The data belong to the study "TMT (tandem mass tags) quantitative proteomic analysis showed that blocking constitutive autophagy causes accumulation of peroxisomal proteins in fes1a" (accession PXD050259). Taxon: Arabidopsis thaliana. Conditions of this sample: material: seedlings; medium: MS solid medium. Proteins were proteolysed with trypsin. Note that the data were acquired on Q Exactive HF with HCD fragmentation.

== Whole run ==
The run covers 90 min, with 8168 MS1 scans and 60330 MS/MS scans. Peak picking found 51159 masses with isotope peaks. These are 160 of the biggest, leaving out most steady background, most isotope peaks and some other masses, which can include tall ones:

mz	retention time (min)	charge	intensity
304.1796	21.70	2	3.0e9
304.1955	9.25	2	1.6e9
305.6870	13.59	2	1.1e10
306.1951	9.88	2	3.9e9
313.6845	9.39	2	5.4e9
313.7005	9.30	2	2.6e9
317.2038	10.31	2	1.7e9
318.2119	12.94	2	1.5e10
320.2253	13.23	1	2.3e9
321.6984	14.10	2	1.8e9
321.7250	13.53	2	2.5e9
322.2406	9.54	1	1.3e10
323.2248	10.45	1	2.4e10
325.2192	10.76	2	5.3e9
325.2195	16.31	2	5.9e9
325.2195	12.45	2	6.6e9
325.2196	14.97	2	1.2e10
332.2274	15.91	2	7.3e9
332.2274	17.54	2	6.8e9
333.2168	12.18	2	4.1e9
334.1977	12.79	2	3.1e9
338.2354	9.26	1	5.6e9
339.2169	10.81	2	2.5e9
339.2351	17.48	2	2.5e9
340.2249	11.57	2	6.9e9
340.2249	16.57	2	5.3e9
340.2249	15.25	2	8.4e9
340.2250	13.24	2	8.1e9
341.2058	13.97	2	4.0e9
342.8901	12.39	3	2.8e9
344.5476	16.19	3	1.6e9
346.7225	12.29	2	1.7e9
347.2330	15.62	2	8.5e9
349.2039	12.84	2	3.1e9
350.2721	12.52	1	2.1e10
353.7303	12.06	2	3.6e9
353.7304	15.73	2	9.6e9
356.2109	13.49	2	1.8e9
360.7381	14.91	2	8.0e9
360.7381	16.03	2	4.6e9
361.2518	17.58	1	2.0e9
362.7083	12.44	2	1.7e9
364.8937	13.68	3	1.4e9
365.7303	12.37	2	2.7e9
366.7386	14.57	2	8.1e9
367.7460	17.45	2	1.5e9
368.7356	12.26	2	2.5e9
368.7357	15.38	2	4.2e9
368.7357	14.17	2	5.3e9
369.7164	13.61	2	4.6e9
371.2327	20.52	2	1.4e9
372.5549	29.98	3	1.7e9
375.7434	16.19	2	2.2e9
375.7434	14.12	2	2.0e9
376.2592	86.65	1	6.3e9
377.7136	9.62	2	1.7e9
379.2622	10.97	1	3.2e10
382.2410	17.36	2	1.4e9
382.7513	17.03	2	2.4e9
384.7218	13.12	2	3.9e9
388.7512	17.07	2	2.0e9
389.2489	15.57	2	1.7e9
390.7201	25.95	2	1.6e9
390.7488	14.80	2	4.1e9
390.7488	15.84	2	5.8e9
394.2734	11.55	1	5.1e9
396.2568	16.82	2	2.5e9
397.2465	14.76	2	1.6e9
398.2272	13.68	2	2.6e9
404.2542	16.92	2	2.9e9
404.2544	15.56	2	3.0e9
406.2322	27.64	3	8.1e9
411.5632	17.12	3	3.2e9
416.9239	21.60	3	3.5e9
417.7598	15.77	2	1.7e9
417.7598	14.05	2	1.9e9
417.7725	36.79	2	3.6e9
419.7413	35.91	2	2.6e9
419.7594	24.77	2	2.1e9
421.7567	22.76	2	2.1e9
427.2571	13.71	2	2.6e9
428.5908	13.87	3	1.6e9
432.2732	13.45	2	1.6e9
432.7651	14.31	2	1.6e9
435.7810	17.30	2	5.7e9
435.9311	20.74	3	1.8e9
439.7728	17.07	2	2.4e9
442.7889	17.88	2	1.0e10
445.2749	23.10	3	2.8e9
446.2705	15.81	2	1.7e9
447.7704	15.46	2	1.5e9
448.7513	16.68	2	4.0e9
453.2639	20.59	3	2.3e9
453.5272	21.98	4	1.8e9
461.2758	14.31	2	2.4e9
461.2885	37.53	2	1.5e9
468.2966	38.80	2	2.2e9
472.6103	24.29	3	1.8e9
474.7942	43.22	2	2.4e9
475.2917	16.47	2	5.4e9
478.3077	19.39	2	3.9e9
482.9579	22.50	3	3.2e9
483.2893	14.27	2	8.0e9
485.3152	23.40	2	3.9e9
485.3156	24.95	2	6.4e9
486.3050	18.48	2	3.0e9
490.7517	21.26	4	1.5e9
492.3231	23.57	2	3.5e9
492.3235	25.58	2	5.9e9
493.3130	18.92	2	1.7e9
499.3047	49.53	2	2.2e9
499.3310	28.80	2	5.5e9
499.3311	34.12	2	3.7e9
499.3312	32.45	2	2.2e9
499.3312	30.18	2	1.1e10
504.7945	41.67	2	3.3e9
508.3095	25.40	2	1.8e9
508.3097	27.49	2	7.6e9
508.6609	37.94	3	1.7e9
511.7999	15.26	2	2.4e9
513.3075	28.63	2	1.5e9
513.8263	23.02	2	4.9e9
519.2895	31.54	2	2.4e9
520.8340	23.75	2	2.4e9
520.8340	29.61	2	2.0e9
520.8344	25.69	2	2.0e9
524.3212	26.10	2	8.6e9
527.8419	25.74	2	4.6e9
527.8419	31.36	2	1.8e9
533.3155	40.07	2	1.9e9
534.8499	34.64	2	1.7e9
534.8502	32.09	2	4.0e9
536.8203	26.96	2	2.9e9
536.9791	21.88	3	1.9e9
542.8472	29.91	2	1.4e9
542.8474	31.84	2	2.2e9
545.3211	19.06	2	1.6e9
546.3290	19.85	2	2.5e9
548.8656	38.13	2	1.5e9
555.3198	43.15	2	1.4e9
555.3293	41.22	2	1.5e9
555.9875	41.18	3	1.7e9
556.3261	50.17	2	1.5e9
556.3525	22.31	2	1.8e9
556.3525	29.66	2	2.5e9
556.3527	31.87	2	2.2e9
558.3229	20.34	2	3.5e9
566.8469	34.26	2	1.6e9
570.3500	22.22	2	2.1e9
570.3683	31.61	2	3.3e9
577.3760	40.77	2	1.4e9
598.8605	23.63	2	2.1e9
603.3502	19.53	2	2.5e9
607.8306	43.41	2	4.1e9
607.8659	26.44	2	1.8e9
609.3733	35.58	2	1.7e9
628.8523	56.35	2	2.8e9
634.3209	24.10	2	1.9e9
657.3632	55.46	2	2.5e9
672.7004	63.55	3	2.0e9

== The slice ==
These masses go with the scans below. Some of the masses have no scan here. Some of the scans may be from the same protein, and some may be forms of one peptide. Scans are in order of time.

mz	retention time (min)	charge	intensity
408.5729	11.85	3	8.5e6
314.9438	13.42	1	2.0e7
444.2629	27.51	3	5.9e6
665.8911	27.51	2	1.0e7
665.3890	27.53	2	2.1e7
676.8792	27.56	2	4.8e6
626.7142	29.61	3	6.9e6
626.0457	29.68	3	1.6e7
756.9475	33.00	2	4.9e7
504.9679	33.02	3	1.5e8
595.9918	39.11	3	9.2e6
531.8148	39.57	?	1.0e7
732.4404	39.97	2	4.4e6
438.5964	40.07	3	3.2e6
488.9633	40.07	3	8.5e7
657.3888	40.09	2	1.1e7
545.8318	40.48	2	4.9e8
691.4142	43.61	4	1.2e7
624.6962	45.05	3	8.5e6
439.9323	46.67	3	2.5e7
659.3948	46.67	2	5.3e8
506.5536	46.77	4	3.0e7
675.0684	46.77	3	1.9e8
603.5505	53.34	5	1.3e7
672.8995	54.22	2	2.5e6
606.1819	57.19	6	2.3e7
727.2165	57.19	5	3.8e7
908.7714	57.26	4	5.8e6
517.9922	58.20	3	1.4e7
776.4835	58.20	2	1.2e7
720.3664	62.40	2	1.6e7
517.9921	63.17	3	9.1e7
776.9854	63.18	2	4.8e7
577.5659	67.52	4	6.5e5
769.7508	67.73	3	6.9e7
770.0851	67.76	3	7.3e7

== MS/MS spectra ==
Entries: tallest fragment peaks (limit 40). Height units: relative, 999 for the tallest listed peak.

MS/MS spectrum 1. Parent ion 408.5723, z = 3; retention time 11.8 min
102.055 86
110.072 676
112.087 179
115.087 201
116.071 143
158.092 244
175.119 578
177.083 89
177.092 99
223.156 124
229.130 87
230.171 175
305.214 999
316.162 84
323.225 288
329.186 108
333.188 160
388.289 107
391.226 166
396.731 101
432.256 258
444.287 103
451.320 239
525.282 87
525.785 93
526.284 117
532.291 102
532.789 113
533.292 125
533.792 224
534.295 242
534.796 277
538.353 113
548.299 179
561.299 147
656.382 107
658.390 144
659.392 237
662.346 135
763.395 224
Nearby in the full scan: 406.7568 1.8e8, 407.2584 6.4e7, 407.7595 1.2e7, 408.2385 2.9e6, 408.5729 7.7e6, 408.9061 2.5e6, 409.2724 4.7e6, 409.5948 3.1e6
Peak assignments:
- y1+ +R, 175.119
- y3+ +SA, 333.188
- y4+ +V, 432.256
- y5+ +E, 561.299
- y6+ +T, 662.346
- y7+ +T, 763.395
- b4++, 396.731
- y1-NH3+, 158.092
- y2-NH3+, 229.130
- y3-NH3+, 316.162
- Imm-E, 102.055
- Imm-R-NH3, 112.087
- intact tag, 305.214
Best hit: [TMTpro]-RTTEVSAR - 99%
From: 5-methyltetrahydropteroyltriglutamate--homocysteine methyltransferase 2 (MS2, Q9SRV5)

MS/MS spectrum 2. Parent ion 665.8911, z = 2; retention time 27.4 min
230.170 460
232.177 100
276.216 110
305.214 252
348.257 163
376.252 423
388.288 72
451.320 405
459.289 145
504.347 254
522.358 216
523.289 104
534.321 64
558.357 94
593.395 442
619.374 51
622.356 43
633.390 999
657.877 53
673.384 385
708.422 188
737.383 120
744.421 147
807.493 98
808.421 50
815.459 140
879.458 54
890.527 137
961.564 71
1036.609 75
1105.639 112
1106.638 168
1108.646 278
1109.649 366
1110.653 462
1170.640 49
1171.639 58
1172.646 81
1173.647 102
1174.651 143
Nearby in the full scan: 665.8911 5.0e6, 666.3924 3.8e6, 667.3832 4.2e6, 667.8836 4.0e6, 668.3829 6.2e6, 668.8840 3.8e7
Peak assignments:
- y1+ +K[TMTpro], 451.320
- y2+ +A, 522.358
- y3+ +A, 593.395
- y4+ +D, 708.422
- y5+ +V, 807.493
- b1+ +[TMTpro]-A, 376.252
- b2+ +M[Oxidation], 523.289
- b3+ +V, 622.356
- b4+ +D, 737.383
- b5+ +A, 808.421
- b6+ +A, 879.458
- y2-H2O+, 504.347
- y6-CH4SO+, 890.527
- b2-CH4SO+, 459.289
- b3-CH4SO+, 558.357
- b4-CH4SO+, 673.384
- b5-CH4SO+, 744.421
- b6-CH4SO+, 815.459
- a1+, 348.257
- p-CH4SO++, 633.390
- intact tag, 305.214
Best hit: [TMTpro]-AM[Oxidation]VDAAK[TMTpro] picked at isotope +1 - 99%
From: 5-methyltetrahydropteroyltriglutamate--homocysteine methyltransferase 2 (MS2, Q9SRV5)

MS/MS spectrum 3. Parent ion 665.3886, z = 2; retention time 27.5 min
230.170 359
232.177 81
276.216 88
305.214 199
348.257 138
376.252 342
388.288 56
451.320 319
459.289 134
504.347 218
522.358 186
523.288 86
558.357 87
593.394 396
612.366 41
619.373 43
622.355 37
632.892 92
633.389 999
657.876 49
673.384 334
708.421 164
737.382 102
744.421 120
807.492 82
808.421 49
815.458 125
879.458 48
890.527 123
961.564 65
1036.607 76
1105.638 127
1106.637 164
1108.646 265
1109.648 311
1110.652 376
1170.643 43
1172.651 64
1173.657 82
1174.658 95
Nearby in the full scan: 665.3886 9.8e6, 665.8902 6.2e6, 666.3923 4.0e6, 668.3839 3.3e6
Peak assignments:
- y1+ +K[TMTpro], 451.320
- y2+ +A, 522.358
- y3+ +A, 593.394
- y4+ +D, 708.421
- y5+ +V, 807.492
- b1+ +[TMTpro]-A, 376.252
- b2+ +M[Oxidation], 523.288
- b3+ +V, 622.355
- b4+ +D, 737.382
- b5+ +A, 808.421
- b6+ +A, 879.458
- y2-H2O+, 504.347
- y6-CH4SO+, 890.527
- b2-CH4SO+, 459.289
- b3-CH4SO+, 558.357
- b4-CH4SO+, 673.384
- b5-CH4SO+, 744.421
- b6-CH4SO+, 815.458
- a1+, 348.257
- p-CH4SO++, 633.389
- intact tag, 305.214
Best hit: [TMTpro]-AM[Oxidation]VDAAK[TMTpro] - 99%
From: 5-methyltetrahydropteroyltriglutamate--homocysteine methyltransferase 2 (MS2, Q9SRV5)

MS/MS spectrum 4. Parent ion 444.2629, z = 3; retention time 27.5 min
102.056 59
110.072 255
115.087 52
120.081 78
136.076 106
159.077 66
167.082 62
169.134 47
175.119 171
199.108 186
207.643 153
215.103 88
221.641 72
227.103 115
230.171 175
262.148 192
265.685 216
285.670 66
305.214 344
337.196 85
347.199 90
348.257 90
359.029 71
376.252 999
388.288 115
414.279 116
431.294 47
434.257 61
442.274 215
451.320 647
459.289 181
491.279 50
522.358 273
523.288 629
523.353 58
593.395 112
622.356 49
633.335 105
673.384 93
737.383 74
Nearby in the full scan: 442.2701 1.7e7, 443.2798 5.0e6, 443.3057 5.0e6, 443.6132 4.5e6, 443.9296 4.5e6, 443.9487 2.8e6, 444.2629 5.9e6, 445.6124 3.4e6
Peak assignments:
- y1+ +K[TMTpro], 451.320
- y2+ +A, 522.358
- y3+ +A, 593.395
- b1+ +[TMTpro]-A, 376.252
- b2+ +M[Oxidation], 523.288
- b3+ +V, 622.356
- b4+ +D, 737.383
- b2-CH4SO+, 459.289
- b4-CH4SO+, 673.384
- a1+, 348.257
- internal VD, 215.103
- intact tag, 305.214
Best hit: [TMTpro]-AM[Oxidation]VDAAK[TMTpro] picked at isotope +1 - 99%
From: 5-methyltetrahydropteroyltriglutamate--homocysteine methyltransferase 2 (MS2, Q9SRV5)

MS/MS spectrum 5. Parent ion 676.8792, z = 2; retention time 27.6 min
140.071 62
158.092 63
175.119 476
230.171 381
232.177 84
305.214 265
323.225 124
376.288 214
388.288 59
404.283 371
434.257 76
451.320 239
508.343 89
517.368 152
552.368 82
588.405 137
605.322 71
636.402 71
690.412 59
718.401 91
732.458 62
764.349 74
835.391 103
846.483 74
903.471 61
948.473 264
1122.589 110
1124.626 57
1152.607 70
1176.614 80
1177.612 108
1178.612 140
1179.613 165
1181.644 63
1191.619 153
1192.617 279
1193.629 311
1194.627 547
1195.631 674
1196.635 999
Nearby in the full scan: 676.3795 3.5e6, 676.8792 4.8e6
Peak assignments:
- y1+ +R, 175.119
- y7+, 764.349
- y8+ +A, 835.391
- y9+ +L, 948.473
- b1+ +[TMTpro]-V, 404.283
- b2+ +L, 517.368
- b3+ +A, 588.405
- b5+ +SG, 732.458
- y1-NH3+, 158.092
- a1+, 376.288
- intact tag, 305.214
Best hit: [TMTpro]-VLASGNTTER picked at isotope +1 - 99%
From: Actin-related protein 4 (ARP4, Q84M92)

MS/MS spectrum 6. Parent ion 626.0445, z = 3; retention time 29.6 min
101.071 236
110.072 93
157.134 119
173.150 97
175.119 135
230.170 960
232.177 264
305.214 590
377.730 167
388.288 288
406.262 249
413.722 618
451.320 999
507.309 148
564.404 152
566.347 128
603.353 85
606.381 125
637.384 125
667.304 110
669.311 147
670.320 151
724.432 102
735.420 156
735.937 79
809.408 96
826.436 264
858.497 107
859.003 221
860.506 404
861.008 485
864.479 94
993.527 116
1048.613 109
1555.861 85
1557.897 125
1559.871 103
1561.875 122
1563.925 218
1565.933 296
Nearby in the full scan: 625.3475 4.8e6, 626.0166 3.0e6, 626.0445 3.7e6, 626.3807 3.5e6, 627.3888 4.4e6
Peak assignments:
- y1+ +K[TMTpro], 451.320
- y7++, 735.937
- b1+ +[TMTpro]-T, 406.262
- b2+ +T, 507.309
- b3+ +V, 606.381
- b4+ +E, 735.420
- intact tag, 305.214
Best hit: [TMTpro]-TTVEEEK[TMTpro]K[TMTpro] - 99%
From: Dehydrin ERD14 (ERD14, P42763)

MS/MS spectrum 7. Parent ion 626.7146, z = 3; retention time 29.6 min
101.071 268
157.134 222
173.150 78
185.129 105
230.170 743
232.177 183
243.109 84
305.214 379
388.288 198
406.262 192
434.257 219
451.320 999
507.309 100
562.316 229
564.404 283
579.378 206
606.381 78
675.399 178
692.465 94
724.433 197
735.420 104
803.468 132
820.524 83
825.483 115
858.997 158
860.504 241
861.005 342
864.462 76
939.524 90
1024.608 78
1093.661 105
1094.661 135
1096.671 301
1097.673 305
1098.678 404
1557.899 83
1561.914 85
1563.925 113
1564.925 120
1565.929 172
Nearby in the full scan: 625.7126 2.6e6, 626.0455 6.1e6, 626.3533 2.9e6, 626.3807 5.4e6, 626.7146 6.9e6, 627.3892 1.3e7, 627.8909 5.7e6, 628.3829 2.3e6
Peak assignments:
- y1+ +K[TMTpro], 451.320
- b1+ +[TMTpro]-T, 406.262
- b2+ +T, 507.309
- b3+ +V, 606.381
- b4+ +E, 735.420
- b5+ +E, 864.462
- intact tag, 305.214
Best hit: [TMTpro]-TTVEEEK[TMTpro]K[TMTpro] picked at isotope +2 - 99%
From: Dehydrin ERD14 (ERD14, P42763)

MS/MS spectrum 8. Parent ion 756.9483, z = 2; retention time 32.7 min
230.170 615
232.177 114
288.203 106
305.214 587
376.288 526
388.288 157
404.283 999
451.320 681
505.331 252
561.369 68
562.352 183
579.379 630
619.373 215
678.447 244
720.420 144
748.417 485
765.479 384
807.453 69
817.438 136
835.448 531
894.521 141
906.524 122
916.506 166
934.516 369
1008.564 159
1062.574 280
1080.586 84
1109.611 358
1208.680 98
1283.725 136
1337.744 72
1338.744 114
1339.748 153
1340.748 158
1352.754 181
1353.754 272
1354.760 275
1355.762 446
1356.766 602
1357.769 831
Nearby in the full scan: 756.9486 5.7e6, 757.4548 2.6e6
Peak assignments:
- y1+ +K[TMTpro], 451.320
- y2+ +Q, 579.379
- y3+ +V, 678.447
- y4+ +S, 765.479
- y5+ +E, 894.521
- y6+ +N, 1008.564
- y7+ +T, 1109.611
- b1+ +[TMTpro]-V, 404.283
- b2+ +T, 505.331
- b3+ +N, 619.373
- b4+ +E, 748.417
- b5+ +S, 835.448
- b6+ +V, 934.516
- b7+ +Q, 1062.574
- y2-H2O+, 561.369
- y2-NH3+, 562.352
- b5-H2O+, 817.438
- b6-H2O+, 916.506
- a1+, 376.288
- a4+, 720.420
- a5+, 807.453
- a6+, 906.524
- intact tag, 305.214
Best hit: [TMTpro]-VTNESVQK[TMTpro] - 99%
From: 5-methyltetrahydropteroyltriglutamate--homocysteine methyltransferase 2 (MS2, Q9SRV5)

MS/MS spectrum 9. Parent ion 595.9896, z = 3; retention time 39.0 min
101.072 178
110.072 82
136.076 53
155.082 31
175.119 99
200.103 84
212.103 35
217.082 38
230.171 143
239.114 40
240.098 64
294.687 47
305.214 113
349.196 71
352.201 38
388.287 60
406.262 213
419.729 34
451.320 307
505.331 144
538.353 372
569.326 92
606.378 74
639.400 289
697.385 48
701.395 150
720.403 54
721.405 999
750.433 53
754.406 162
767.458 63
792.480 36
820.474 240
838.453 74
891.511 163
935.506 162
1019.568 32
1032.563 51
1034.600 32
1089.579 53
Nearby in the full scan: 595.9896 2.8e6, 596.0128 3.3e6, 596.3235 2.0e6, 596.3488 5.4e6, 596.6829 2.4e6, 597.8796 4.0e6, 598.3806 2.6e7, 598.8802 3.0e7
Peak assignments: no assignments
Best hit: unidentified
A peptide near this m/z would explain some peaks: [TMTpro]-TVTDVAQQTSK[TMTpro], 3+, precursor 596.01. Ions: y1+ 451.320, b2+ 505.331, y2+ 538.353, b3+ 606.378, y3+ 639.400, b4+ 721.405, y4+ 767.458, b5+ 820.474, b6+ 891.511, b7+ 1019.568

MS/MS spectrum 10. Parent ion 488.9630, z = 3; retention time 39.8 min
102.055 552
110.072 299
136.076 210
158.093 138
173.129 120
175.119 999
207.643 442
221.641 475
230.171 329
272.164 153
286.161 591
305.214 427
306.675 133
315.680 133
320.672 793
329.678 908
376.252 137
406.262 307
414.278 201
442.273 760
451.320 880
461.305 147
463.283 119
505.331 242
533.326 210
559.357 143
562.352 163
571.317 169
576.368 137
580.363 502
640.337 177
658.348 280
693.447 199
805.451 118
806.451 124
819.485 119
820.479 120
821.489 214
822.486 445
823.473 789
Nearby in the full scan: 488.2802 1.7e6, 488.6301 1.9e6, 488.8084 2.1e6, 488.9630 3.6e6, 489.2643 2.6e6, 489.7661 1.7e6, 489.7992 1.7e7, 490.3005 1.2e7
Peak assignments:
- y1+ +K[TMTpro], 451.320
- y2+ +E, 580.363
- y3+ +L, 693.447
- b1+ +[TMTpro]-H, 442.273
- b1++, 221.641
- b2+ +E, 571.317
- b2++, 286.161
- b3+ +S, 658.348
- b3++, 329.678
- y2-H2O+, 562.352
- b3-H2O+, 640.337
- b3-H2O++, 320.672
- a1+, 414.278
- Imm-E, 102.055
- Imm-H, 110.072
- intact tag, 305.214
Best hit: [TMTpro]-HESLLEK[TMTpro] picked at isotope +1 - 98%
From: Dehydrin ERD14 (ERD14, P42763)

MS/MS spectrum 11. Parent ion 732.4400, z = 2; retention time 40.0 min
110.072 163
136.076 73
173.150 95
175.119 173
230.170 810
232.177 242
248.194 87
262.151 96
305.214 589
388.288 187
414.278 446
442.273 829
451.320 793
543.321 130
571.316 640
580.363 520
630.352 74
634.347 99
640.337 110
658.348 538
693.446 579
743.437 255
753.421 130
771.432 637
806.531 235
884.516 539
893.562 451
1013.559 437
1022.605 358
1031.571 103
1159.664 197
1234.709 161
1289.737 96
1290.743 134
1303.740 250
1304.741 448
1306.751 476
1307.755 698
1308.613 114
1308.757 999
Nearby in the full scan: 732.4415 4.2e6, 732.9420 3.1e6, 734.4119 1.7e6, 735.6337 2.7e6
Peak assignments:
- y1+ +K[TMTpro], 451.320
- y2+ +E, 580.363
- y3+ +L, 693.446
- y4+ +L, 806.531
- y5+ +S, 893.562
- y6+ +E, 1022.605
- b1+ +[TMTpro]-H, 442.273
- b2+ +E, 571.316
- b3+ +S, 658.348
- b4+ +L, 771.432
- b5+ +L, 884.516
- b6+ +E, 1013.559
- b3-H2O+, 640.337
- b4-H2O+, 753.421
- a1+, 414.278
- a2+, 543.321
- a3+, 630.352
- a4+, 743.437
- Imm-H, 110.072
- intact tag, 305.214
Best hit: [TMTpro]-HESLLEK[TMTpro] - 99%
From: Dehydrin ERD14 (ERD14, P42763)

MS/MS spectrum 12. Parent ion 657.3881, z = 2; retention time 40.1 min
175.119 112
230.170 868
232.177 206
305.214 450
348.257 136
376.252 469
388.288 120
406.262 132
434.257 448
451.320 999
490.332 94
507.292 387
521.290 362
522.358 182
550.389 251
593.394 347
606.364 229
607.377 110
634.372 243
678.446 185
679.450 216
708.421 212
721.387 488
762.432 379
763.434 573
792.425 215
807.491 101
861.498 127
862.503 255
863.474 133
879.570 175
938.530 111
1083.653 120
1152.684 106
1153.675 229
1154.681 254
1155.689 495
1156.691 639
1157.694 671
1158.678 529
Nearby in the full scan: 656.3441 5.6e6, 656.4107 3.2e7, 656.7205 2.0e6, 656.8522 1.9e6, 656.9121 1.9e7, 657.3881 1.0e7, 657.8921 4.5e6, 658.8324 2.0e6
Against scan 3, this peptide measures about 16.00 Da lighter. Recurring here: that scan's b1+, y1+, y2+, y3+, y4+ and y5+. Shifted by that mass: scan 3's b2+ to 507.292, b3+ to 606.364, b4+ to 721.387, b5+ to 792.425.
Peak assignments:
- y1+ +K[TMTpro], 451.320
- y2+ +A, 522.358
- y3+ +A, 593.394
- y4+ +D, 708.421
- y5+ +V, 807.491
- y6+ +M, 938.530
- b1+ +[TMTpro]-A, 376.252
- b2+ +M, 507.292
- b3+ +V, 606.364
- b4+ +D, 721.387
- b5+ +A, 792.425
- a1+, 348.257
- intact tag, 305.214
Best hit: [TMTpro]-AMVDAAK[TMTpro] - 99%
From: 5-methyltetrahydropteroyltriglutamate--homocysteine methyltransferase 2 (MS2, Q9SRV5)

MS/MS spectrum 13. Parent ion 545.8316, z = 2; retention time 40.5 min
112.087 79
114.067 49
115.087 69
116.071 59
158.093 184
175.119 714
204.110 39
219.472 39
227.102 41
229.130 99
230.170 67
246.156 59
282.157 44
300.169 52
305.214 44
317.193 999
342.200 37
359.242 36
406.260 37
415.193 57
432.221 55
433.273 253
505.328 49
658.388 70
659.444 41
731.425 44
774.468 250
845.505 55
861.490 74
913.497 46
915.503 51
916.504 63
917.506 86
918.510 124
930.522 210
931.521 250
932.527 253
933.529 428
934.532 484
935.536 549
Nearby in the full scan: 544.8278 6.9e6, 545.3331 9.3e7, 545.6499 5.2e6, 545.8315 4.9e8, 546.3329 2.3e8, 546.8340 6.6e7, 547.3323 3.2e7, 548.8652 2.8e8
Peak assignments:
- y1+ +R, 175.119
- y2+ +A, 246.156
- y3+ +A, 317.193
- y4+ +D, 432.221
- y6+ +IL, 658.388
- b1+ +[TMTpro]-Q, 433.273
- b3+ +IL, 659.444
- b4+ +D, 774.468
- b5+ +A, 845.505
- y1-NH3+, 158.093
- y2-NH3+, 229.130
- y3-NH3+, 300.169
- y4-NH3+, 415.193
- internal ILD, 342.200
- Imm-R-NH3, 112.087
- intact tag, 305.214
Best hit: [TMTpro]-QILDAAR - 95%
From: Small ribosomal subunit protein uS10c (RPS10, Q9LK61)

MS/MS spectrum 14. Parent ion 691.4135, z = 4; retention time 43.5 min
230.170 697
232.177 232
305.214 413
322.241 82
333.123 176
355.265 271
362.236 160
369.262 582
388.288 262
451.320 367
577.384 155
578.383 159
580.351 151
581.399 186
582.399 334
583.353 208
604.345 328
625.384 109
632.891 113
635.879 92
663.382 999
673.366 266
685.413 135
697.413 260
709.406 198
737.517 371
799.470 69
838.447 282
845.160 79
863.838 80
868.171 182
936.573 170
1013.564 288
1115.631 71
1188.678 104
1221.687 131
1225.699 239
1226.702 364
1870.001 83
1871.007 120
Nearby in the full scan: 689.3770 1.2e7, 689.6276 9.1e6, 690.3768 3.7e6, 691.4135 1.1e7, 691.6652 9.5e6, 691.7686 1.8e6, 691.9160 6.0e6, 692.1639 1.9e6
Peak assignments:
- y1+ +K[TMTpro], 451.320
- y3+ +EE, 709.406
- y4+ +E, 838.447
- y5++ +K[TMTpro], 635.879
- y6++ +V, 685.413
- y8++ +VE, 799.470
- y12++, 1013.564
- b1+ +[TMTpro]-K[TMTpro], 737.517
- b1++, 369.262
- b5++, 583.353
- b6++ +V, 632.891
- b7++ +E, 697.413
- intact tag, 305.214
Best hit: [TMTpro]-K[TMTpro]PTTEVEVK[TMTpro]EEEK[TMTpro] - 99%
From: Dehydrin ERD14 (ERD14, P42763)

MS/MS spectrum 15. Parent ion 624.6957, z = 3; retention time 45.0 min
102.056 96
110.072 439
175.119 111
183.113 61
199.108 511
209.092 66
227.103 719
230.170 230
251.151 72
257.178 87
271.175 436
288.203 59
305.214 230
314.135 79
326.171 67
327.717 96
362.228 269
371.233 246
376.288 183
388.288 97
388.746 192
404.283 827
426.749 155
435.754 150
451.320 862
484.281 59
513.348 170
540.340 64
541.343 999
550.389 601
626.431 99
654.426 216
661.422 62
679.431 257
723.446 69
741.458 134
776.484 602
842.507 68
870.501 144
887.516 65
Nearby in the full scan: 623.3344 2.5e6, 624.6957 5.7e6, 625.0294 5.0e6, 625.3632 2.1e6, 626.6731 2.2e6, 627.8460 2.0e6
Peak assignments:
- y1+ +K[TMTpro], 451.320
- y2+ +V, 550.389
- y3+ +E, 679.431
- y4+ +P, 776.484
- y4++, 388.746
- b1+ +[TMTpro]-V, 404.283
- b2+ +H, 541.343
- b2++, 271.175
- b3+ +I, 654.426
- b3++, 327.717
- b4+ +S, 741.458
- b4++, 371.233
- b5+ +E, 870.501
- b5++, 435.754
- b6++ +P, 484.281
- y3-H2O+, 661.422
- y5-H2O+, 887.516
- b4-H2O+, 723.446
- b4-H2O++, 362.228
- b5-H2O++, 426.749
- a1+, 376.288
- a2+, 513.348
- a3+, 626.431
- a5+, 842.507
- internal EP-CO, 199.108
- internal EP-H2O, 209.092
- internal EP, 227.103
- internal HI, 251.151
- internal SEP, 314.135
- internal PEV, 326.171
- Imm-E, 102.056
- Imm-H, 110.072
- intact tag, 305.214
Best hit: [TMTpro]-VHISEPEPEVK[TMTpro] - 99%
From: Dehydrin ERD14 (ERD14, P42763)

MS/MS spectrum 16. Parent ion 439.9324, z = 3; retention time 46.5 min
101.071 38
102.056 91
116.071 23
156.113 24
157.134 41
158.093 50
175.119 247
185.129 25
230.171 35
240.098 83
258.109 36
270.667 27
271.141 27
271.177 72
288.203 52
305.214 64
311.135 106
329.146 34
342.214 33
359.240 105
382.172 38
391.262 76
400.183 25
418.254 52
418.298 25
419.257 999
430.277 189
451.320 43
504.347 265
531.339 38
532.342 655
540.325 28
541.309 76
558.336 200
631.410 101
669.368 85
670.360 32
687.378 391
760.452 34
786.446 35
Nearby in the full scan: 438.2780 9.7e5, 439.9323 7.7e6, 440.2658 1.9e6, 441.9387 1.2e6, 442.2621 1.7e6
Peak assignments:
- y1+ +R, 175.119
- y2+ +I, 288.203
- y3+ +A, 359.240
- y4+ +A, 430.277
- y5+ +Q, 558.336
- y6+ +E, 687.378
- y7+ +V, 786.446
- b1+ +[TMTpro]-N, 419.257
- b2+ +I, 532.342
- b3+ +V, 631.410
- b4+ +E, 760.452
- y1-NH3+, 158.093
- y2-NH3+, 271.177
- y3-NH3+, 342.214
- y5-NH3+, 541.309
- y6-H2O+, 669.368
- a1+, 391.262
- a2+, 504.347
- internal AI-CO, 157.134
- internal AI, 185.129
- internal EQ-H2O, 240.098
- internal EQ, 258.109
- internal QAA, 271.141
- internal EQA-H2O, 311.135
- internal EQA, 329.146
- internal EQAA, 400.183
- Imm-Q, 101.071
- Imm-E, 102.056
- intact tag, 305.214
Best hit: [TMTpro]-NIVEQAAIR - 99%
From: Small ribosomal subunit protein eS26y (RPS26A, P49206) (or a close relative)

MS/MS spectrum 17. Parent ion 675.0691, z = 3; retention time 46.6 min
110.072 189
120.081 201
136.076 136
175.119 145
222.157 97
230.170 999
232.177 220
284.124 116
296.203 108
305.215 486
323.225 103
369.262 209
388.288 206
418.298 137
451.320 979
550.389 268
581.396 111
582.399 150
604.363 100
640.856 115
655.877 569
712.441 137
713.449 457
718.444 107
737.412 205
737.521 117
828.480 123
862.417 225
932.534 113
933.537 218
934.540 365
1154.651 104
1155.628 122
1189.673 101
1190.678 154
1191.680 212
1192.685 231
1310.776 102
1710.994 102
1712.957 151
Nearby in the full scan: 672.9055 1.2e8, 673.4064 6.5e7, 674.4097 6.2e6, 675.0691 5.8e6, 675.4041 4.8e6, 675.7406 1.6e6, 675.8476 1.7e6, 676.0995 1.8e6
Peak assignments:
- y1+ +K[TMTpro], 451.320
- y2+ +V, 550.389
- y3+ +Y, 713.449
- y4+ +D, 828.480
- b1+ +[TMTpro]-K[TMTpro], 737.521
- b1++, 369.262
- b6++, 655.877
- b7++ +Y, 737.412
- Imm-Y, 136.076
- intact tag, 305.215
Best hit: [TMTpro]-K[TMTpro]ISEEDYVK[TMTpro] - 99%
From: 5-methyltetrahydropteroyltriglutamate--homocysteine methyltransferase 2 (MS2, Q9SRV5)

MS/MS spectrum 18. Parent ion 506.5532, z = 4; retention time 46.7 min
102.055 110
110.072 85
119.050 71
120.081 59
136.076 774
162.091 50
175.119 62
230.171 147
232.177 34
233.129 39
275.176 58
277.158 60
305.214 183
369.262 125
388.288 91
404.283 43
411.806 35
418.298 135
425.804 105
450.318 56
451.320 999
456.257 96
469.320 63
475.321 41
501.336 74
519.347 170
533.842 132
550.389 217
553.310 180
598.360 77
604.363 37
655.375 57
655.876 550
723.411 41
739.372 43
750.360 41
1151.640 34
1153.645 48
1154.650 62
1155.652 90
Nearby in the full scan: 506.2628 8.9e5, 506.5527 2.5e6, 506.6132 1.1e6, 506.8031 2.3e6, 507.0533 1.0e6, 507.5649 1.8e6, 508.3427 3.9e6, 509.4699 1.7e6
Same neutral mass as scan 17, in a different charge state and at about the same time. Recurring here: that scan's b1++, b6++, y1+ and y2+.
Peak assignments:
- y1+ +K[TMTpro], 451.320
- y2+ +V, 550.389
- b1++ +[TMTpro]-K[TMTpro], 369.262
- b2++ +I, 425.804
- b3++ +S, 469.320
- b4++ +E, 533.842
- b5++ +E, 598.360
- b6++ +D, 655.876
- Imm-E, 102.055
- Imm-Y, 136.076
- intact tag, 305.214
Best hit: [TMTpro]-K[TMTpro]ISEEDYVK[TMTpro] - 99%
From: 5-methyltetrahydropteroyltriglutamate--homocysteine methyltransferase 2 (MS2, Q9SRV5)

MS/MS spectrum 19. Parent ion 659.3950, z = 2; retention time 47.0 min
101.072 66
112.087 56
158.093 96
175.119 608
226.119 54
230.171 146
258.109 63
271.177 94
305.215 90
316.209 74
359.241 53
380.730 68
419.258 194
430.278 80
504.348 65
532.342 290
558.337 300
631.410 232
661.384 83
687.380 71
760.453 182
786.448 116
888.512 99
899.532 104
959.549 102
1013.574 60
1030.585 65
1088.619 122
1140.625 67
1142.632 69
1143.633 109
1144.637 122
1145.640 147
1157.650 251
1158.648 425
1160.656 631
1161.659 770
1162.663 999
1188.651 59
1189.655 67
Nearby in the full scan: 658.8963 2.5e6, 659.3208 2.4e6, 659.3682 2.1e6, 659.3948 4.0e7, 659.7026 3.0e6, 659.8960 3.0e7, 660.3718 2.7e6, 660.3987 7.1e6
Same neutral mass as scan 16, in a different charge state and at about the same time. Recurring here: that scan's b3+, b4+, y1+, y3+, y4+, y5+, y6+ and y7+.
Peak assignments:
- y1+ +R, 175.119
- y3+ +AI, 359.241
- y4+ +A, 430.278
- y5+ +Q, 558.337
- y6+ +E, 687.380
- y7+ +V, 786.448
- y8+ +I, 899.532
- b1+ +[TMTpro]-N, 419.258
- b2+ +I, 532.342
- b3+ +V, 631.410
- b4+ +E, 760.453
- b5+ +Q, 888.512
- b6+ +A, 959.549
- b7+ +A, 1030.585
- y1-NH3+, 158.093
- y2-NH3+, 271.177
- a2+, 504.348
- Imm-Q, 101.072
- Imm-R-NH3, 112.087
- intact tag, 305.215
Best hit: [TMTpro]-NIVEQAAIR - 99%
From: Small ribosomal subunit protein eS26y (RPS26A, P49206) (or a close relative)

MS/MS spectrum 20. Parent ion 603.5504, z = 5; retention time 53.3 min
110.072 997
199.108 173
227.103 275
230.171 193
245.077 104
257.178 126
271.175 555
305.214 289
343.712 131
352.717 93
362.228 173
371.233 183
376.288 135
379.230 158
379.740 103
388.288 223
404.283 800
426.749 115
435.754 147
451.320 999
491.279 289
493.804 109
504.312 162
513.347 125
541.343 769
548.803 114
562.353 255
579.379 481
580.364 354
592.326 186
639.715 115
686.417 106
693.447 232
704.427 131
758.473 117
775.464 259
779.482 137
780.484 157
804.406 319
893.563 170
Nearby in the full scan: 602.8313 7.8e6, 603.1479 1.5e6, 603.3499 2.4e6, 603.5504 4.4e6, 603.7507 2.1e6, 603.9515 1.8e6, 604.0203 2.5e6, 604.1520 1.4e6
Peak assignments:
- y1+ +K[TMTpro], 451.320
- y2+ +E, 580.364
- y3+ +L, 693.447
- y5+ +SL, 893.563
- y11+++, 639.715
- b1+ +[TMTpro]-V, 404.283
- b2+ +H, 541.343
- b2++, 271.175
- b4++ +IS, 371.233
- b5++ +E, 435.754
- b7++ +PE, 548.803
- y2-H2O+, 562.353
- b4-H2O++, 362.228
- b5-H2O++, 426.749
- a1+, 376.288
- a2+, 513.347
- internal EP-CO, 199.108
- internal EP, 227.103
- internal PEVK[TMTpro], 758.473
- Imm-H, 110.072
- intact tag, 305.214
Best hit: [TMTpro]-VHISEPEPEVK[TMTpro]HESLLEK[TMTpro] picked at isotope +1 - 99%
From: Dehydrin ERD14 (ERD14, P42763)

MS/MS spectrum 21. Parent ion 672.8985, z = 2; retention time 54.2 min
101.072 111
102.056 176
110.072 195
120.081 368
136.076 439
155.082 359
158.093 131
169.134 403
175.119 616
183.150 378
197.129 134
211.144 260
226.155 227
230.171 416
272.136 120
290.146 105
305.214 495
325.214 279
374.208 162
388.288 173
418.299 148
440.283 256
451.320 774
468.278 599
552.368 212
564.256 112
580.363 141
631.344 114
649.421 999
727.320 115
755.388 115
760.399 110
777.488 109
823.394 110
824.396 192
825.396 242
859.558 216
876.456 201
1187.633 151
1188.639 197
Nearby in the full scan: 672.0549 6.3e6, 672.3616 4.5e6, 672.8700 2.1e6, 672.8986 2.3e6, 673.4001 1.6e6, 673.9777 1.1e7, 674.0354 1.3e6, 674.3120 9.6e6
Peak assignments:
- y1+ +K[TMTpro], 451.320
- y2+ +T, 552.368
- y3+ +P, 649.421
- y5+ +PL, 859.558
- b9-H2O+, 876.456
- intact tag, 305.214
Best hit: TMGPVPLPTK[TMTpro] - 80% or something else - 20%
From: Small ribosomal subunit protein uS10c (RPS10, Q9LK61), if the peptide is right

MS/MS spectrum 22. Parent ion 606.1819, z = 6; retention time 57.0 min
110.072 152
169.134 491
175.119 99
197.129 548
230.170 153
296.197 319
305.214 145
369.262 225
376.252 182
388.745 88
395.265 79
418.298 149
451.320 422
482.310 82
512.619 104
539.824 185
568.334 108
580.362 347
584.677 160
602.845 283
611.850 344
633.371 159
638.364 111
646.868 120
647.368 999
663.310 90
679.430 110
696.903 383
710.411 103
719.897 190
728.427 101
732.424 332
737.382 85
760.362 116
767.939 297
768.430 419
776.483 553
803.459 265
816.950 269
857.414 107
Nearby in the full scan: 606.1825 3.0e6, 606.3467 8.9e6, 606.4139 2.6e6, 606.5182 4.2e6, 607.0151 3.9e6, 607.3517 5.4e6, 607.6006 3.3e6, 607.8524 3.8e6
Peak assignments:
- y1+ +K[TMTpro], 451.320
- y2+ +E, 580.362
- y3+ +V, 679.430
- y4+ +P, 776.483
- y4++, 388.745
- y10++, 719.897
- y11++ +P, 768.430
- y11+++, 512.619
- y12++ +P, 816.950
- b1++ +[TMTpro]-K[TMTpro], 369.262
- b3++ +PE, 482.310
- b4++ +D, 539.824
- b5++ +G, 568.334
- b6++ +S, 611.850
- b7++ +A, 647.368
- b8++ +V, 696.903
- b9++ +A, 732.424
- b10++ +A, 767.939
- b11++ +A, 803.459
- b6-H2O++, 602.845
- b7-H2O++, 638.364
- internal PV-CO, 169.134
- internal PV, 197.129
- internal PVV, 296.197
- internal PVVV, 395.265
- internal PVEEAH, 663.310
- Imm-H, 110.072
- intact tag, 305.214
Best hit: [TMTpro]-K[TMTpro]PEDGSAVAAAPVVVPPPVEEAHPVEK[TMTpro] - 99%
From: Dehydrin ERD14 (ERD14, P42763)

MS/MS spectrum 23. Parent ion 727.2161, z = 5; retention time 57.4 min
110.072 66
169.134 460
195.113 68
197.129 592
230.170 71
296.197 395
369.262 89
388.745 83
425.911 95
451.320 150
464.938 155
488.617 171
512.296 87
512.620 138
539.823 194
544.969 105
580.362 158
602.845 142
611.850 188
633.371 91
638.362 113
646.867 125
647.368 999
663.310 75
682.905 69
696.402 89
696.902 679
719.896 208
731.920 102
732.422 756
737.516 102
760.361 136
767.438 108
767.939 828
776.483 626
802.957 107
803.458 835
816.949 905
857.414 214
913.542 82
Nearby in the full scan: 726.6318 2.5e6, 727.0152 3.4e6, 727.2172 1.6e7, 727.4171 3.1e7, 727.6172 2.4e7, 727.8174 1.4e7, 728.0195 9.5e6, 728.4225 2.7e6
Same neutral mass as scan 22, in a different charge state and at about the same time. Recurring here: scan 22's b11++, y1+, y2+, y4+, y4++, y10++, y11+++ and y12++.
Peak assignments:
- y1+ +K[TMTpro], 451.320
- y2+ +E, 580.362
- y4+ +PV, 776.483
- y4++, 388.745
- y5+ +H, 913.542
- y10++, 719.896
- y11+++ +P, 512.620
- y12++ +P, 816.949
- y12+++, 544.969
- b1+ +[TMTpro]-K[TMTpro], 737.516
- b1++, 369.262
- b4++ +PED, 539.823
- b6++ +GS, 611.850
- b7++ +A, 647.368
- b8++ +V, 696.902
- b9++ +A, 732.422
- b10++ +A, 767.939
- b11++ +A, 803.458
- b6-H2O++, 602.845
- b7-H2O++, 638.362
- internal PV-CO, 169.134
- internal PP, 195.113
- internal PV, 197.129
- internal PVV, 296.197
- internal PVEEAH, 663.310
- Imm-H, 110.072
Best hit: [TMTpro]-K[TMTpro]PEDGSAVAAAPVVVPPPVEEAHPVEK[TMTpro] - 99%
From: Dehydrin ERD14 (ERD14, P42763)

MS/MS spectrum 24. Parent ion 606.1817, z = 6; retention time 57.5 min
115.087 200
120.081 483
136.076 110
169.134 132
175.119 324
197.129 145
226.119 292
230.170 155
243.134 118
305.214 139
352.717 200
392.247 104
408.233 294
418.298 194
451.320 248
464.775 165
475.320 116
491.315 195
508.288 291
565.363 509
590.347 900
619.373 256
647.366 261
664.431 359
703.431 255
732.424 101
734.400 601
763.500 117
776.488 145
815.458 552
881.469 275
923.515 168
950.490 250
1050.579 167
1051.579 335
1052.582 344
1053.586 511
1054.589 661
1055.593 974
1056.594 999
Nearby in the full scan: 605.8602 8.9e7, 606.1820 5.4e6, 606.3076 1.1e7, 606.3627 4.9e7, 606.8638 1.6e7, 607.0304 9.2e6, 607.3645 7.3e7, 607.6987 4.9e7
Same precursor as scan 22. The peaks in common include scan 22's b7++, b9++, y1+ and y4+.
Peak assignments:
- y1+ +K[TMTpro], 451.320
- y4+ +PVE, 776.488
- b7++, 647.366
- b9++ +VA, 732.424
- intact tag, 305.214
Best hit: [TMTpro]-K[TMTpro]PEDGSAVAAAPVVVPPPVEEAHPVEK[TMTpro] - 60% or something else - 40%
From: Dehydrin ERD14 (ERD14, P42763), if the peptide is right

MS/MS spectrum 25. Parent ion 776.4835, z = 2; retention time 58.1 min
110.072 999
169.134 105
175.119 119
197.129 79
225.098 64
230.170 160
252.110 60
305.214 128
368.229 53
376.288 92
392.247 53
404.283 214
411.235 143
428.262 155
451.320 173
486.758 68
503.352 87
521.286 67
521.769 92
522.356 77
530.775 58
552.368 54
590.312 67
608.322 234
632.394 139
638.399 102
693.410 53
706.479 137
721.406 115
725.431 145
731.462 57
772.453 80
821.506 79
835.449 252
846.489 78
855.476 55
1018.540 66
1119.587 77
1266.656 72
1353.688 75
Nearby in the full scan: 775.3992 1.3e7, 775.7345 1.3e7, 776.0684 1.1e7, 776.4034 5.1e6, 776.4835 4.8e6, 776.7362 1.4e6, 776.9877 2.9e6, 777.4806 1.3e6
Peak assignments:
- y1+ +K[TMTpro], 451.320
- y2+ +A, 522.356
- y4+ +AL, 706.479
- y5+ +D, 821.506
- b1+ +[TMTpro]-V, 404.283
- b2+ +V, 503.352
- b3+ +E, 632.394
- b4+ +V, 731.462
- b5+ +D, 846.489
- a1+, 376.288
- intact tag, 305.214
Best hit: [TMTpro]-VVEVDALAK[TMTpro] - 99%
From: 5-methyltetrahydropteroyltriglutamate--homocysteine methyltransferase 2 (MS2, Q9SRV5)
Likely interfering peptide: [TMTpro]-SESINHSFTYESPLPVGR, 3+, precursor 775.40. Ions: y1+ 175.119, y4+ 428.262, b2+ 521.286, b3+ 608.322, y6+ 638.399, b4+ 721.406, y7+ 725.431, b5+ 835.449

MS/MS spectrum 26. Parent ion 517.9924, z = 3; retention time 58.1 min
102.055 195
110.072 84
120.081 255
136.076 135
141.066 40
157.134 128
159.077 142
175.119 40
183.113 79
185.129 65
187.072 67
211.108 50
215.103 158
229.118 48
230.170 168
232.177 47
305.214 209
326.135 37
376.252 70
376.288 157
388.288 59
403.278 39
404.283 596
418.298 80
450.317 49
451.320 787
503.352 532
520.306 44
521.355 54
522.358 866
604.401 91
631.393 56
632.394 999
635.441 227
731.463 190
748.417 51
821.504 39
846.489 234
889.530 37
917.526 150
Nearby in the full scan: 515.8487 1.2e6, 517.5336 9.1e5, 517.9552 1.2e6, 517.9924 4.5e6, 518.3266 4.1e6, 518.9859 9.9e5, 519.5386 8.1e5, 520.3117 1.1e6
The same neutral mass as scan 25, at another charge and at about the same time. Shared peaks include that scan's b1+, b2+, b3+, b4+, b5+, y1+, y2+ and y5+.
Peak assignments:
- y1+ +K[TMTpro], 451.320
- y2+ +A, 522.358
- y3+ +L, 635.441
- y5+ +DA, 821.504
- b1+ +[TMTpro]-V, 404.283
- b2+ +V, 503.352
- b3+ +E, 632.394
- b4+ +V, 731.463
- b5+ +D, 846.489
- b6+ +A, 917.526
- a1+, 376.288
- a3+, 604.401
- a6+, 889.530
- internal AL-CO, 157.134
- internal DA-CO, 159.077
- internal AL, 185.129
- internal DA, 187.072
- internal VE-H2O, 211.108
- internal VD, 215.103
- internal VE, 229.118
- Imm-E, 102.055
- intact tag, 305.214
Best hit: [TMTpro]-VVEVDALAK[TMTpro] - 99%
From: 5-methyltetrahydropteroyltriglutamate--homocysteine methyltransferase 2 (MS2, Q9SRV5)

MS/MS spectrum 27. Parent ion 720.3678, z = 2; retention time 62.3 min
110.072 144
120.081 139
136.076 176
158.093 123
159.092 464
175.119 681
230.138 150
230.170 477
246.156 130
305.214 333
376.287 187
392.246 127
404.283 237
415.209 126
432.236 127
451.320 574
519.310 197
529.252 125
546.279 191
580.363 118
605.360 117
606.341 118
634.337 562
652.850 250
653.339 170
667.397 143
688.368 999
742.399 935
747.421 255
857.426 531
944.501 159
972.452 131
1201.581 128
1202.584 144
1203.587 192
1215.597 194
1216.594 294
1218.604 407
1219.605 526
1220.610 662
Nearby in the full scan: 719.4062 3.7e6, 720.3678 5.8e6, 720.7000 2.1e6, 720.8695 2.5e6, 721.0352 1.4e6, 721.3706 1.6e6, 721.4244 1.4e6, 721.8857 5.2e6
Peak assignments:
- y1+ +R, 175.119
- y2+ +A, 246.156
- y3+ +W, 432.236
- y4+ +N, 546.279
- b1+ +[TMTpro]-V, 404.283
- b2+ +D, 519.310
- b3+ +D, 634.337
- b4+ +L, 747.421
- y1-NH3+, 158.093
- y3-NH3+, 415.209
- y4-NH3+, 529.252
- y6-CH4SO+, 742.399
- y7-CH4SO+, 857.426
- y8-CH4SO+, 972.452
- b6-CH4SO+, 944.501
- a1+, 376.287
- a3+, 606.341
- p-CH4SO++, 688.368
- Imm-W, 159.092
- intact tag, 305.214
Best hit: [TMTpro]-VDDLM[Oxidation]NWAR - 99%
From: NADH dehydrogenase [ubiquinone] iron-sulfur protein 7, mitochondrial (At5g11770, Q42577)

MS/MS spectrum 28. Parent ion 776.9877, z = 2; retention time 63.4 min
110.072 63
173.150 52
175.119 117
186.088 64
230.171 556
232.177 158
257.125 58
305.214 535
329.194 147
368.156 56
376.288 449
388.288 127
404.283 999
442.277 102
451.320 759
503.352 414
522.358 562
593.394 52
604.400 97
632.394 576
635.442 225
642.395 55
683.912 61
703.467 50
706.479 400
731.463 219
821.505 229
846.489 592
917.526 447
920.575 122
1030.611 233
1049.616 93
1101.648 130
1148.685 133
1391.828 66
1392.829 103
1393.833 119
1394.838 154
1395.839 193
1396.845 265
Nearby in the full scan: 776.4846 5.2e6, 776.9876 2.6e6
Peak assignments:
- y1+ +K[TMTpro], 451.320
- y2+ +A, 522.358
- y3+ +L, 635.442
- y4+ +A, 706.479
- y5+ +D, 821.505
- y6+ +V, 920.575
- y7+ +E, 1049.616
- y8+ +V, 1148.685
- b1+ +[TMTpro]-V, 404.283
- b2+ +V, 503.352
- b3+ +E, 632.394
- b4+ +V, 731.463
- b5+ +D, 846.489
- b6+ +A, 917.526
- b7+ +L, 1030.611
- b8+ +A, 1101.648
- a1+, 376.288
- a3+, 604.400
- a4+, 703.467
- intact tag, 305.214
Best hit: [TMTpro]-VVEVDALAK[TMTpro] picked at isotope +1 - 99%
From: 5-methyltetrahydropteroyltriglutamate--homocysteine methyltransferase 2 (MS2, Q9SRV5)

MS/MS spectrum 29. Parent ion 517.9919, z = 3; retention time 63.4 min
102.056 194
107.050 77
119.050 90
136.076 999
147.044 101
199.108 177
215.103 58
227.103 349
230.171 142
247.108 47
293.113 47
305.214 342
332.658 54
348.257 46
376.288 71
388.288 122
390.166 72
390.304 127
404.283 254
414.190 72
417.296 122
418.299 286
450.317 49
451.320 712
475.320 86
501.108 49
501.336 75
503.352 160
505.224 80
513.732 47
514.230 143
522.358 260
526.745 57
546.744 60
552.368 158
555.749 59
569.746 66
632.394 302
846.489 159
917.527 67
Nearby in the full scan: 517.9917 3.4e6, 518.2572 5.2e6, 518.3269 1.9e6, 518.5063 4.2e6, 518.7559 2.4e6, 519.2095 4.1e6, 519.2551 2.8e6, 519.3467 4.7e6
Same neutral mass as scan 25, in a different charge state, but 5 min later. Shared peaks include scan 25's b1+, b2+, b3+, b5+, y1+ and y2+.
Peak assignments:
- y1+ +K[TMTpro], 451.320
- y2+ +A, 522.358
- b1+ +[TMTpro]-V, 404.283
- b2+ +V, 503.352
- b3+ +E, 632.394
- b5+ +VD, 846.489
- b6+ +A, 917.527
- a1+, 376.288
- Imm-E, 102.056
- intact tag, 305.214
Best hit: [TMTpro]-VVEVDALAK[TMTpro] - 99%
From: 5-methyltetrahydropteroyltriglutamate--homocysteine methyltransferase 2 (MS2, Q9SRV5)

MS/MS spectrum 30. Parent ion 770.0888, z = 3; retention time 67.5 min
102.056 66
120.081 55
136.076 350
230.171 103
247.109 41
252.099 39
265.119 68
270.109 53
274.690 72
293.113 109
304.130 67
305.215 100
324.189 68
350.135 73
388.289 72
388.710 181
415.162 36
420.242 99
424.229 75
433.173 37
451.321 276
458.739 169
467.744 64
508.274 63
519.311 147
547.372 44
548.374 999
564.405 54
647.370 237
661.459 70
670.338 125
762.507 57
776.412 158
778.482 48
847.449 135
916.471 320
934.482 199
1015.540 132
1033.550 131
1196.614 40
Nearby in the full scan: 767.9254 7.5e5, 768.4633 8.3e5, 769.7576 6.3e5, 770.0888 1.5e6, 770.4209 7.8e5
Peak assignments:
- y1+ +K[TMTpro], 451.321
- y2+ +P, 548.374
- y2++, 274.690
- y3+ +L, 661.459
- y4+ +T, 762.507
- b1+ +[TMTpro]-D, 420.242
- b2+ +V, 519.311
- b3+ +Q, 647.370
- b4+ +E, 776.412
- b5+ +A, 847.449
- b6+ +S, 934.482
- b7+ +V, 1033.550
- b8+ +Y, 1196.614
- b6-H2O+, 916.471
- b7-H2O+, 1015.540
- internal YT-H2O, 247.109
- internal YT, 265.119
- internal YE, 293.113
- internal YEG, 350.135
- Imm-E, 102.056
- Imm-Y, 136.076
- intact tag, 305.215
Best hit: [TMTpro]-DVQEASVYEGYTLPK[TMTpro] picked at isotope +1 - 99%
From: Small ribosomal subunit protein eS26y (RPS26A, P49206) (or a close relative)

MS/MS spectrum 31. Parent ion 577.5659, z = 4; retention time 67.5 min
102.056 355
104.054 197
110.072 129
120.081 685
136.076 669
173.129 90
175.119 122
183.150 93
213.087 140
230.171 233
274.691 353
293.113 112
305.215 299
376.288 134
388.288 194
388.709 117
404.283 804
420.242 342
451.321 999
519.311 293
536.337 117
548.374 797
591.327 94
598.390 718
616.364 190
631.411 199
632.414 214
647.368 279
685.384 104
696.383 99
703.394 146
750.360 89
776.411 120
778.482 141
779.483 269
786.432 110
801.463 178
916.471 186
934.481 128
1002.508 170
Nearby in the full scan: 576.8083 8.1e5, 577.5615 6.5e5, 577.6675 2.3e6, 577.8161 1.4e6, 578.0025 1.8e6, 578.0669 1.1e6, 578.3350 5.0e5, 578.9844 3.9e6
Peak assignments:
- y1+ +K[TMTpro], 451.321
- y2+ +P, 548.374
- y2++, 274.691
- b1+ +[TMTpro]-D, 420.242
- b2+ +V, 519.311
- b3+ +Q, 647.368
- b4+ +E, 776.411
- b6+ +AS, 934.481
- b6-H2O+, 916.471
- Imm-E, 102.056
- Imm-Y, 136.076
- intact tag, 305.215
Best hit: [TMTpro]-DVQEASVYEGYTLPK[TMTpro] - 99%
From: Small ribosomal subunit protein eS26y (RPS26A, P49206) (or a close relative)

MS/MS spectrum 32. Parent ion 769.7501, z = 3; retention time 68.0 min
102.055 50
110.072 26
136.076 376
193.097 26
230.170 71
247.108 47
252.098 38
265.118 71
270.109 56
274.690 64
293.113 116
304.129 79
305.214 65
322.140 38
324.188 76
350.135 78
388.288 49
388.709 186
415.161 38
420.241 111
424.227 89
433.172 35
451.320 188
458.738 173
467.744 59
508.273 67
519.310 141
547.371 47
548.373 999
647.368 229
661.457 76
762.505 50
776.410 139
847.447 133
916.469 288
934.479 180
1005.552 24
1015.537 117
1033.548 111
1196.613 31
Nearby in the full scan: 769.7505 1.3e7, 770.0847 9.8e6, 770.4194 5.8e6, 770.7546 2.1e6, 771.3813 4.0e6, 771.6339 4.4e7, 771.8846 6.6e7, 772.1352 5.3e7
Same neutral mass as scan 31, in a different charge state and at about the same time. Recurring here: that scan's b1+, b2+, b3+, b4+, b6+, y1+, y2+ and y2++.
Peak assignments:
- y1+ +K[TMTpro], 451.320
- y2+ +P, 548.373
- y2++, 274.690
- y3+ +L, 661.457
- y4+ +T, 762.505
- b1+ +[TMTpro]-D, 420.241
- b2+ +V, 519.310
- b3+ +Q, 647.368
- b4+ +E, 776.410
- b5+ +A, 847.447
- b6+ +S, 934.479
- b7+ +V, 1033.548
- b8+ +Y, 1196.613
- b6-H2O+, 916.469
- b7-H2O+, 1015.537
- a7+, 1005.552
- internal YT-H2O, 247.108
- internal YT, 265.118
- internal YE, 293.113
- internal GYT-H2O, 304.129
- internal GYT, 322.140
- internal YEG, 350.135
- Imm-E, 102.055
- Imm-Y, 136.076
- intact tag, 305.214
Best hit: [TMTpro]-DVQEASVYEGYTLPK[TMTpro] - 99%
From: Small ribosomal subunit protein eS26y (RPS26A, P49206) (or a close relative)

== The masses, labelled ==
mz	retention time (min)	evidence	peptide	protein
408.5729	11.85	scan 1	[TMTpro]-RTTEVSAR	MS2
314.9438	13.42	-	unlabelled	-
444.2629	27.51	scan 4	[TMTpro]-AM[Oxidation]VDAAK[TMTpro] picked at isotope +1	MS2
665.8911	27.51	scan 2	[TMTpro]-AM[Oxidation]VDAAK[TMTpro] picked at isotope +1	MS2
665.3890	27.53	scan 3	[TMTpro]-AM[Oxidation]VDAAK[TMTpro]	MS2
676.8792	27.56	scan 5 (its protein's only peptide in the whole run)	[TMTpro]-VLASGNTTER picked at isotope +1	ARP4 (rests on one peptide)
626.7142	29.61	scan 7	[TMTpro]-TTVEEEK[TMTpro]K[TMTpro] picked at isotope +2	ERD14
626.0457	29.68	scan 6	[TMTpro]-TTVEEEK[TMTpro]K[TMTpro]	ERD14
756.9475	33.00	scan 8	[TMTpro]-VTNESVQK[TMTpro]	MS2
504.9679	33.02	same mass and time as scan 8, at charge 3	[TMTpro]-VTNESVQK[TMTpro]	MS2
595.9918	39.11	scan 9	unlabelled	-
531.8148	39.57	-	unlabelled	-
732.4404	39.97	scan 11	[TMTpro]-HESLLEK[TMTpro]	ERD14
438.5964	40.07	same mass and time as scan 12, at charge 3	[TMTpro]-AMVDAAK[TMTpro]	MS2
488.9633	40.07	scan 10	[TMTpro]-HESLLEK[TMTpro] picked at isotope +1	ERD14
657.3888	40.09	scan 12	[TMTpro]-AMVDAAK[TMTpro]	MS2
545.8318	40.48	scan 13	[TMTpro]-QILDAAR	RPS10
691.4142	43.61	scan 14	[TMTpro]-K[TMTpro]PTTEVEVK[TMTpro]EEEK[TMTpro]	ERD14
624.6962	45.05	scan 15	[TMTpro]-VHISEPEPEVK[TMTpro]	ERD14
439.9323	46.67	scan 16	[TMTpro]-NIVEQAAIR	RPS26A (or a close relative)
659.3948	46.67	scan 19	[TMTpro]-NIVEQAAIR	RPS26A (or a close relative)
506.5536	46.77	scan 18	[TMTpro]-K[TMTpro]ISEEDYVK[TMTpro]	MS2
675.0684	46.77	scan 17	[TMTpro]-K[TMTpro]ISEEDYVK[TMTpro]	MS2
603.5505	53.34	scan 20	[TMTpro]-VHISEPEPEVK[TMTpro]HESLLEK[TMTpro] picked at isotope +1	ERD14
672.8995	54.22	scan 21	TMGPVPLPTK[TMTpro] (uncertain)	RPS10, if the peptide is right
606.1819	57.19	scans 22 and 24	[TMTpro]-K[TMTpro]PEDGSAVAAAPVVVPPPVEEAHPVEK[TMTpro]	ERD14
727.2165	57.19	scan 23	[TMTpro]-K[TMTpro]PEDGSAVAAAPVVVPPPVEEAHPVEK[TMTpro]	ERD14
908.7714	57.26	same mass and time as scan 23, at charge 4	[TMTpro]-K[TMTpro]PEDGSAVAAAPVVVPPPVEEAHPVEK[TMTpro]	ERD14
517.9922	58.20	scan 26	[TMTpro]-VVEVDALAK[TMTpro]	MS2
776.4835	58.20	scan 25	[TMTpro]-VVEVDALAK[TMTpro]	MS2
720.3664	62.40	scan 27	[TMTpro]-VDDLM[Oxidation]NWAR	At5g11770
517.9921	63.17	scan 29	[TMTpro]-VVEVDALAK[TMTpro]	MS2
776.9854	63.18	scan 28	[TMTpro]-VVEVDALAK[TMTpro] picked at isotope +1	MS2
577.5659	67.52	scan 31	[TMTpro]-DVQEASVYEGYTLPK[TMTpro]	RPS26A (or a close relative)
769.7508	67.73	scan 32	[TMTpro]-DVQEASVYEGYTLPK[TMTpro]	RPS26A (or a close relative)
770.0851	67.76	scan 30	[TMTpro]-DVQEASVYEGYTLPK[TMTpro] picked at isotope +1	RPS26A (or a close relative)

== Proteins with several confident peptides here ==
- Scans 1, 2, 3, 4, 8, 12, 17, 18, 25, 26, 28 and 29: 5 peptides of 5-methyltetrahydropteroyltriglutamate--homocysteine methyltransferase 2 (MS2, Q9SRV5). These scans cover residues 358-366, 393-400, 412-419, 457-465 and 749-755 of its 765 residues.
- Scans 6, 7, 10, 11, 14, 15, 20, 22 and 23: 6 peptides of Dehydrin ERD14 (ERD14, P42763). These scans cover residues 56-73, 103-115, 131-157 and 175-182 of its 185 residues. Scan 24 may belong here too.
- Scans 16, 19, 30, 31 and 32: 2 peptides of Small ribosomal subunit protein eS26y (RPS26A, P49206). These scans cover residues 43-66 of its 131 residues. Each could also come from a close relative.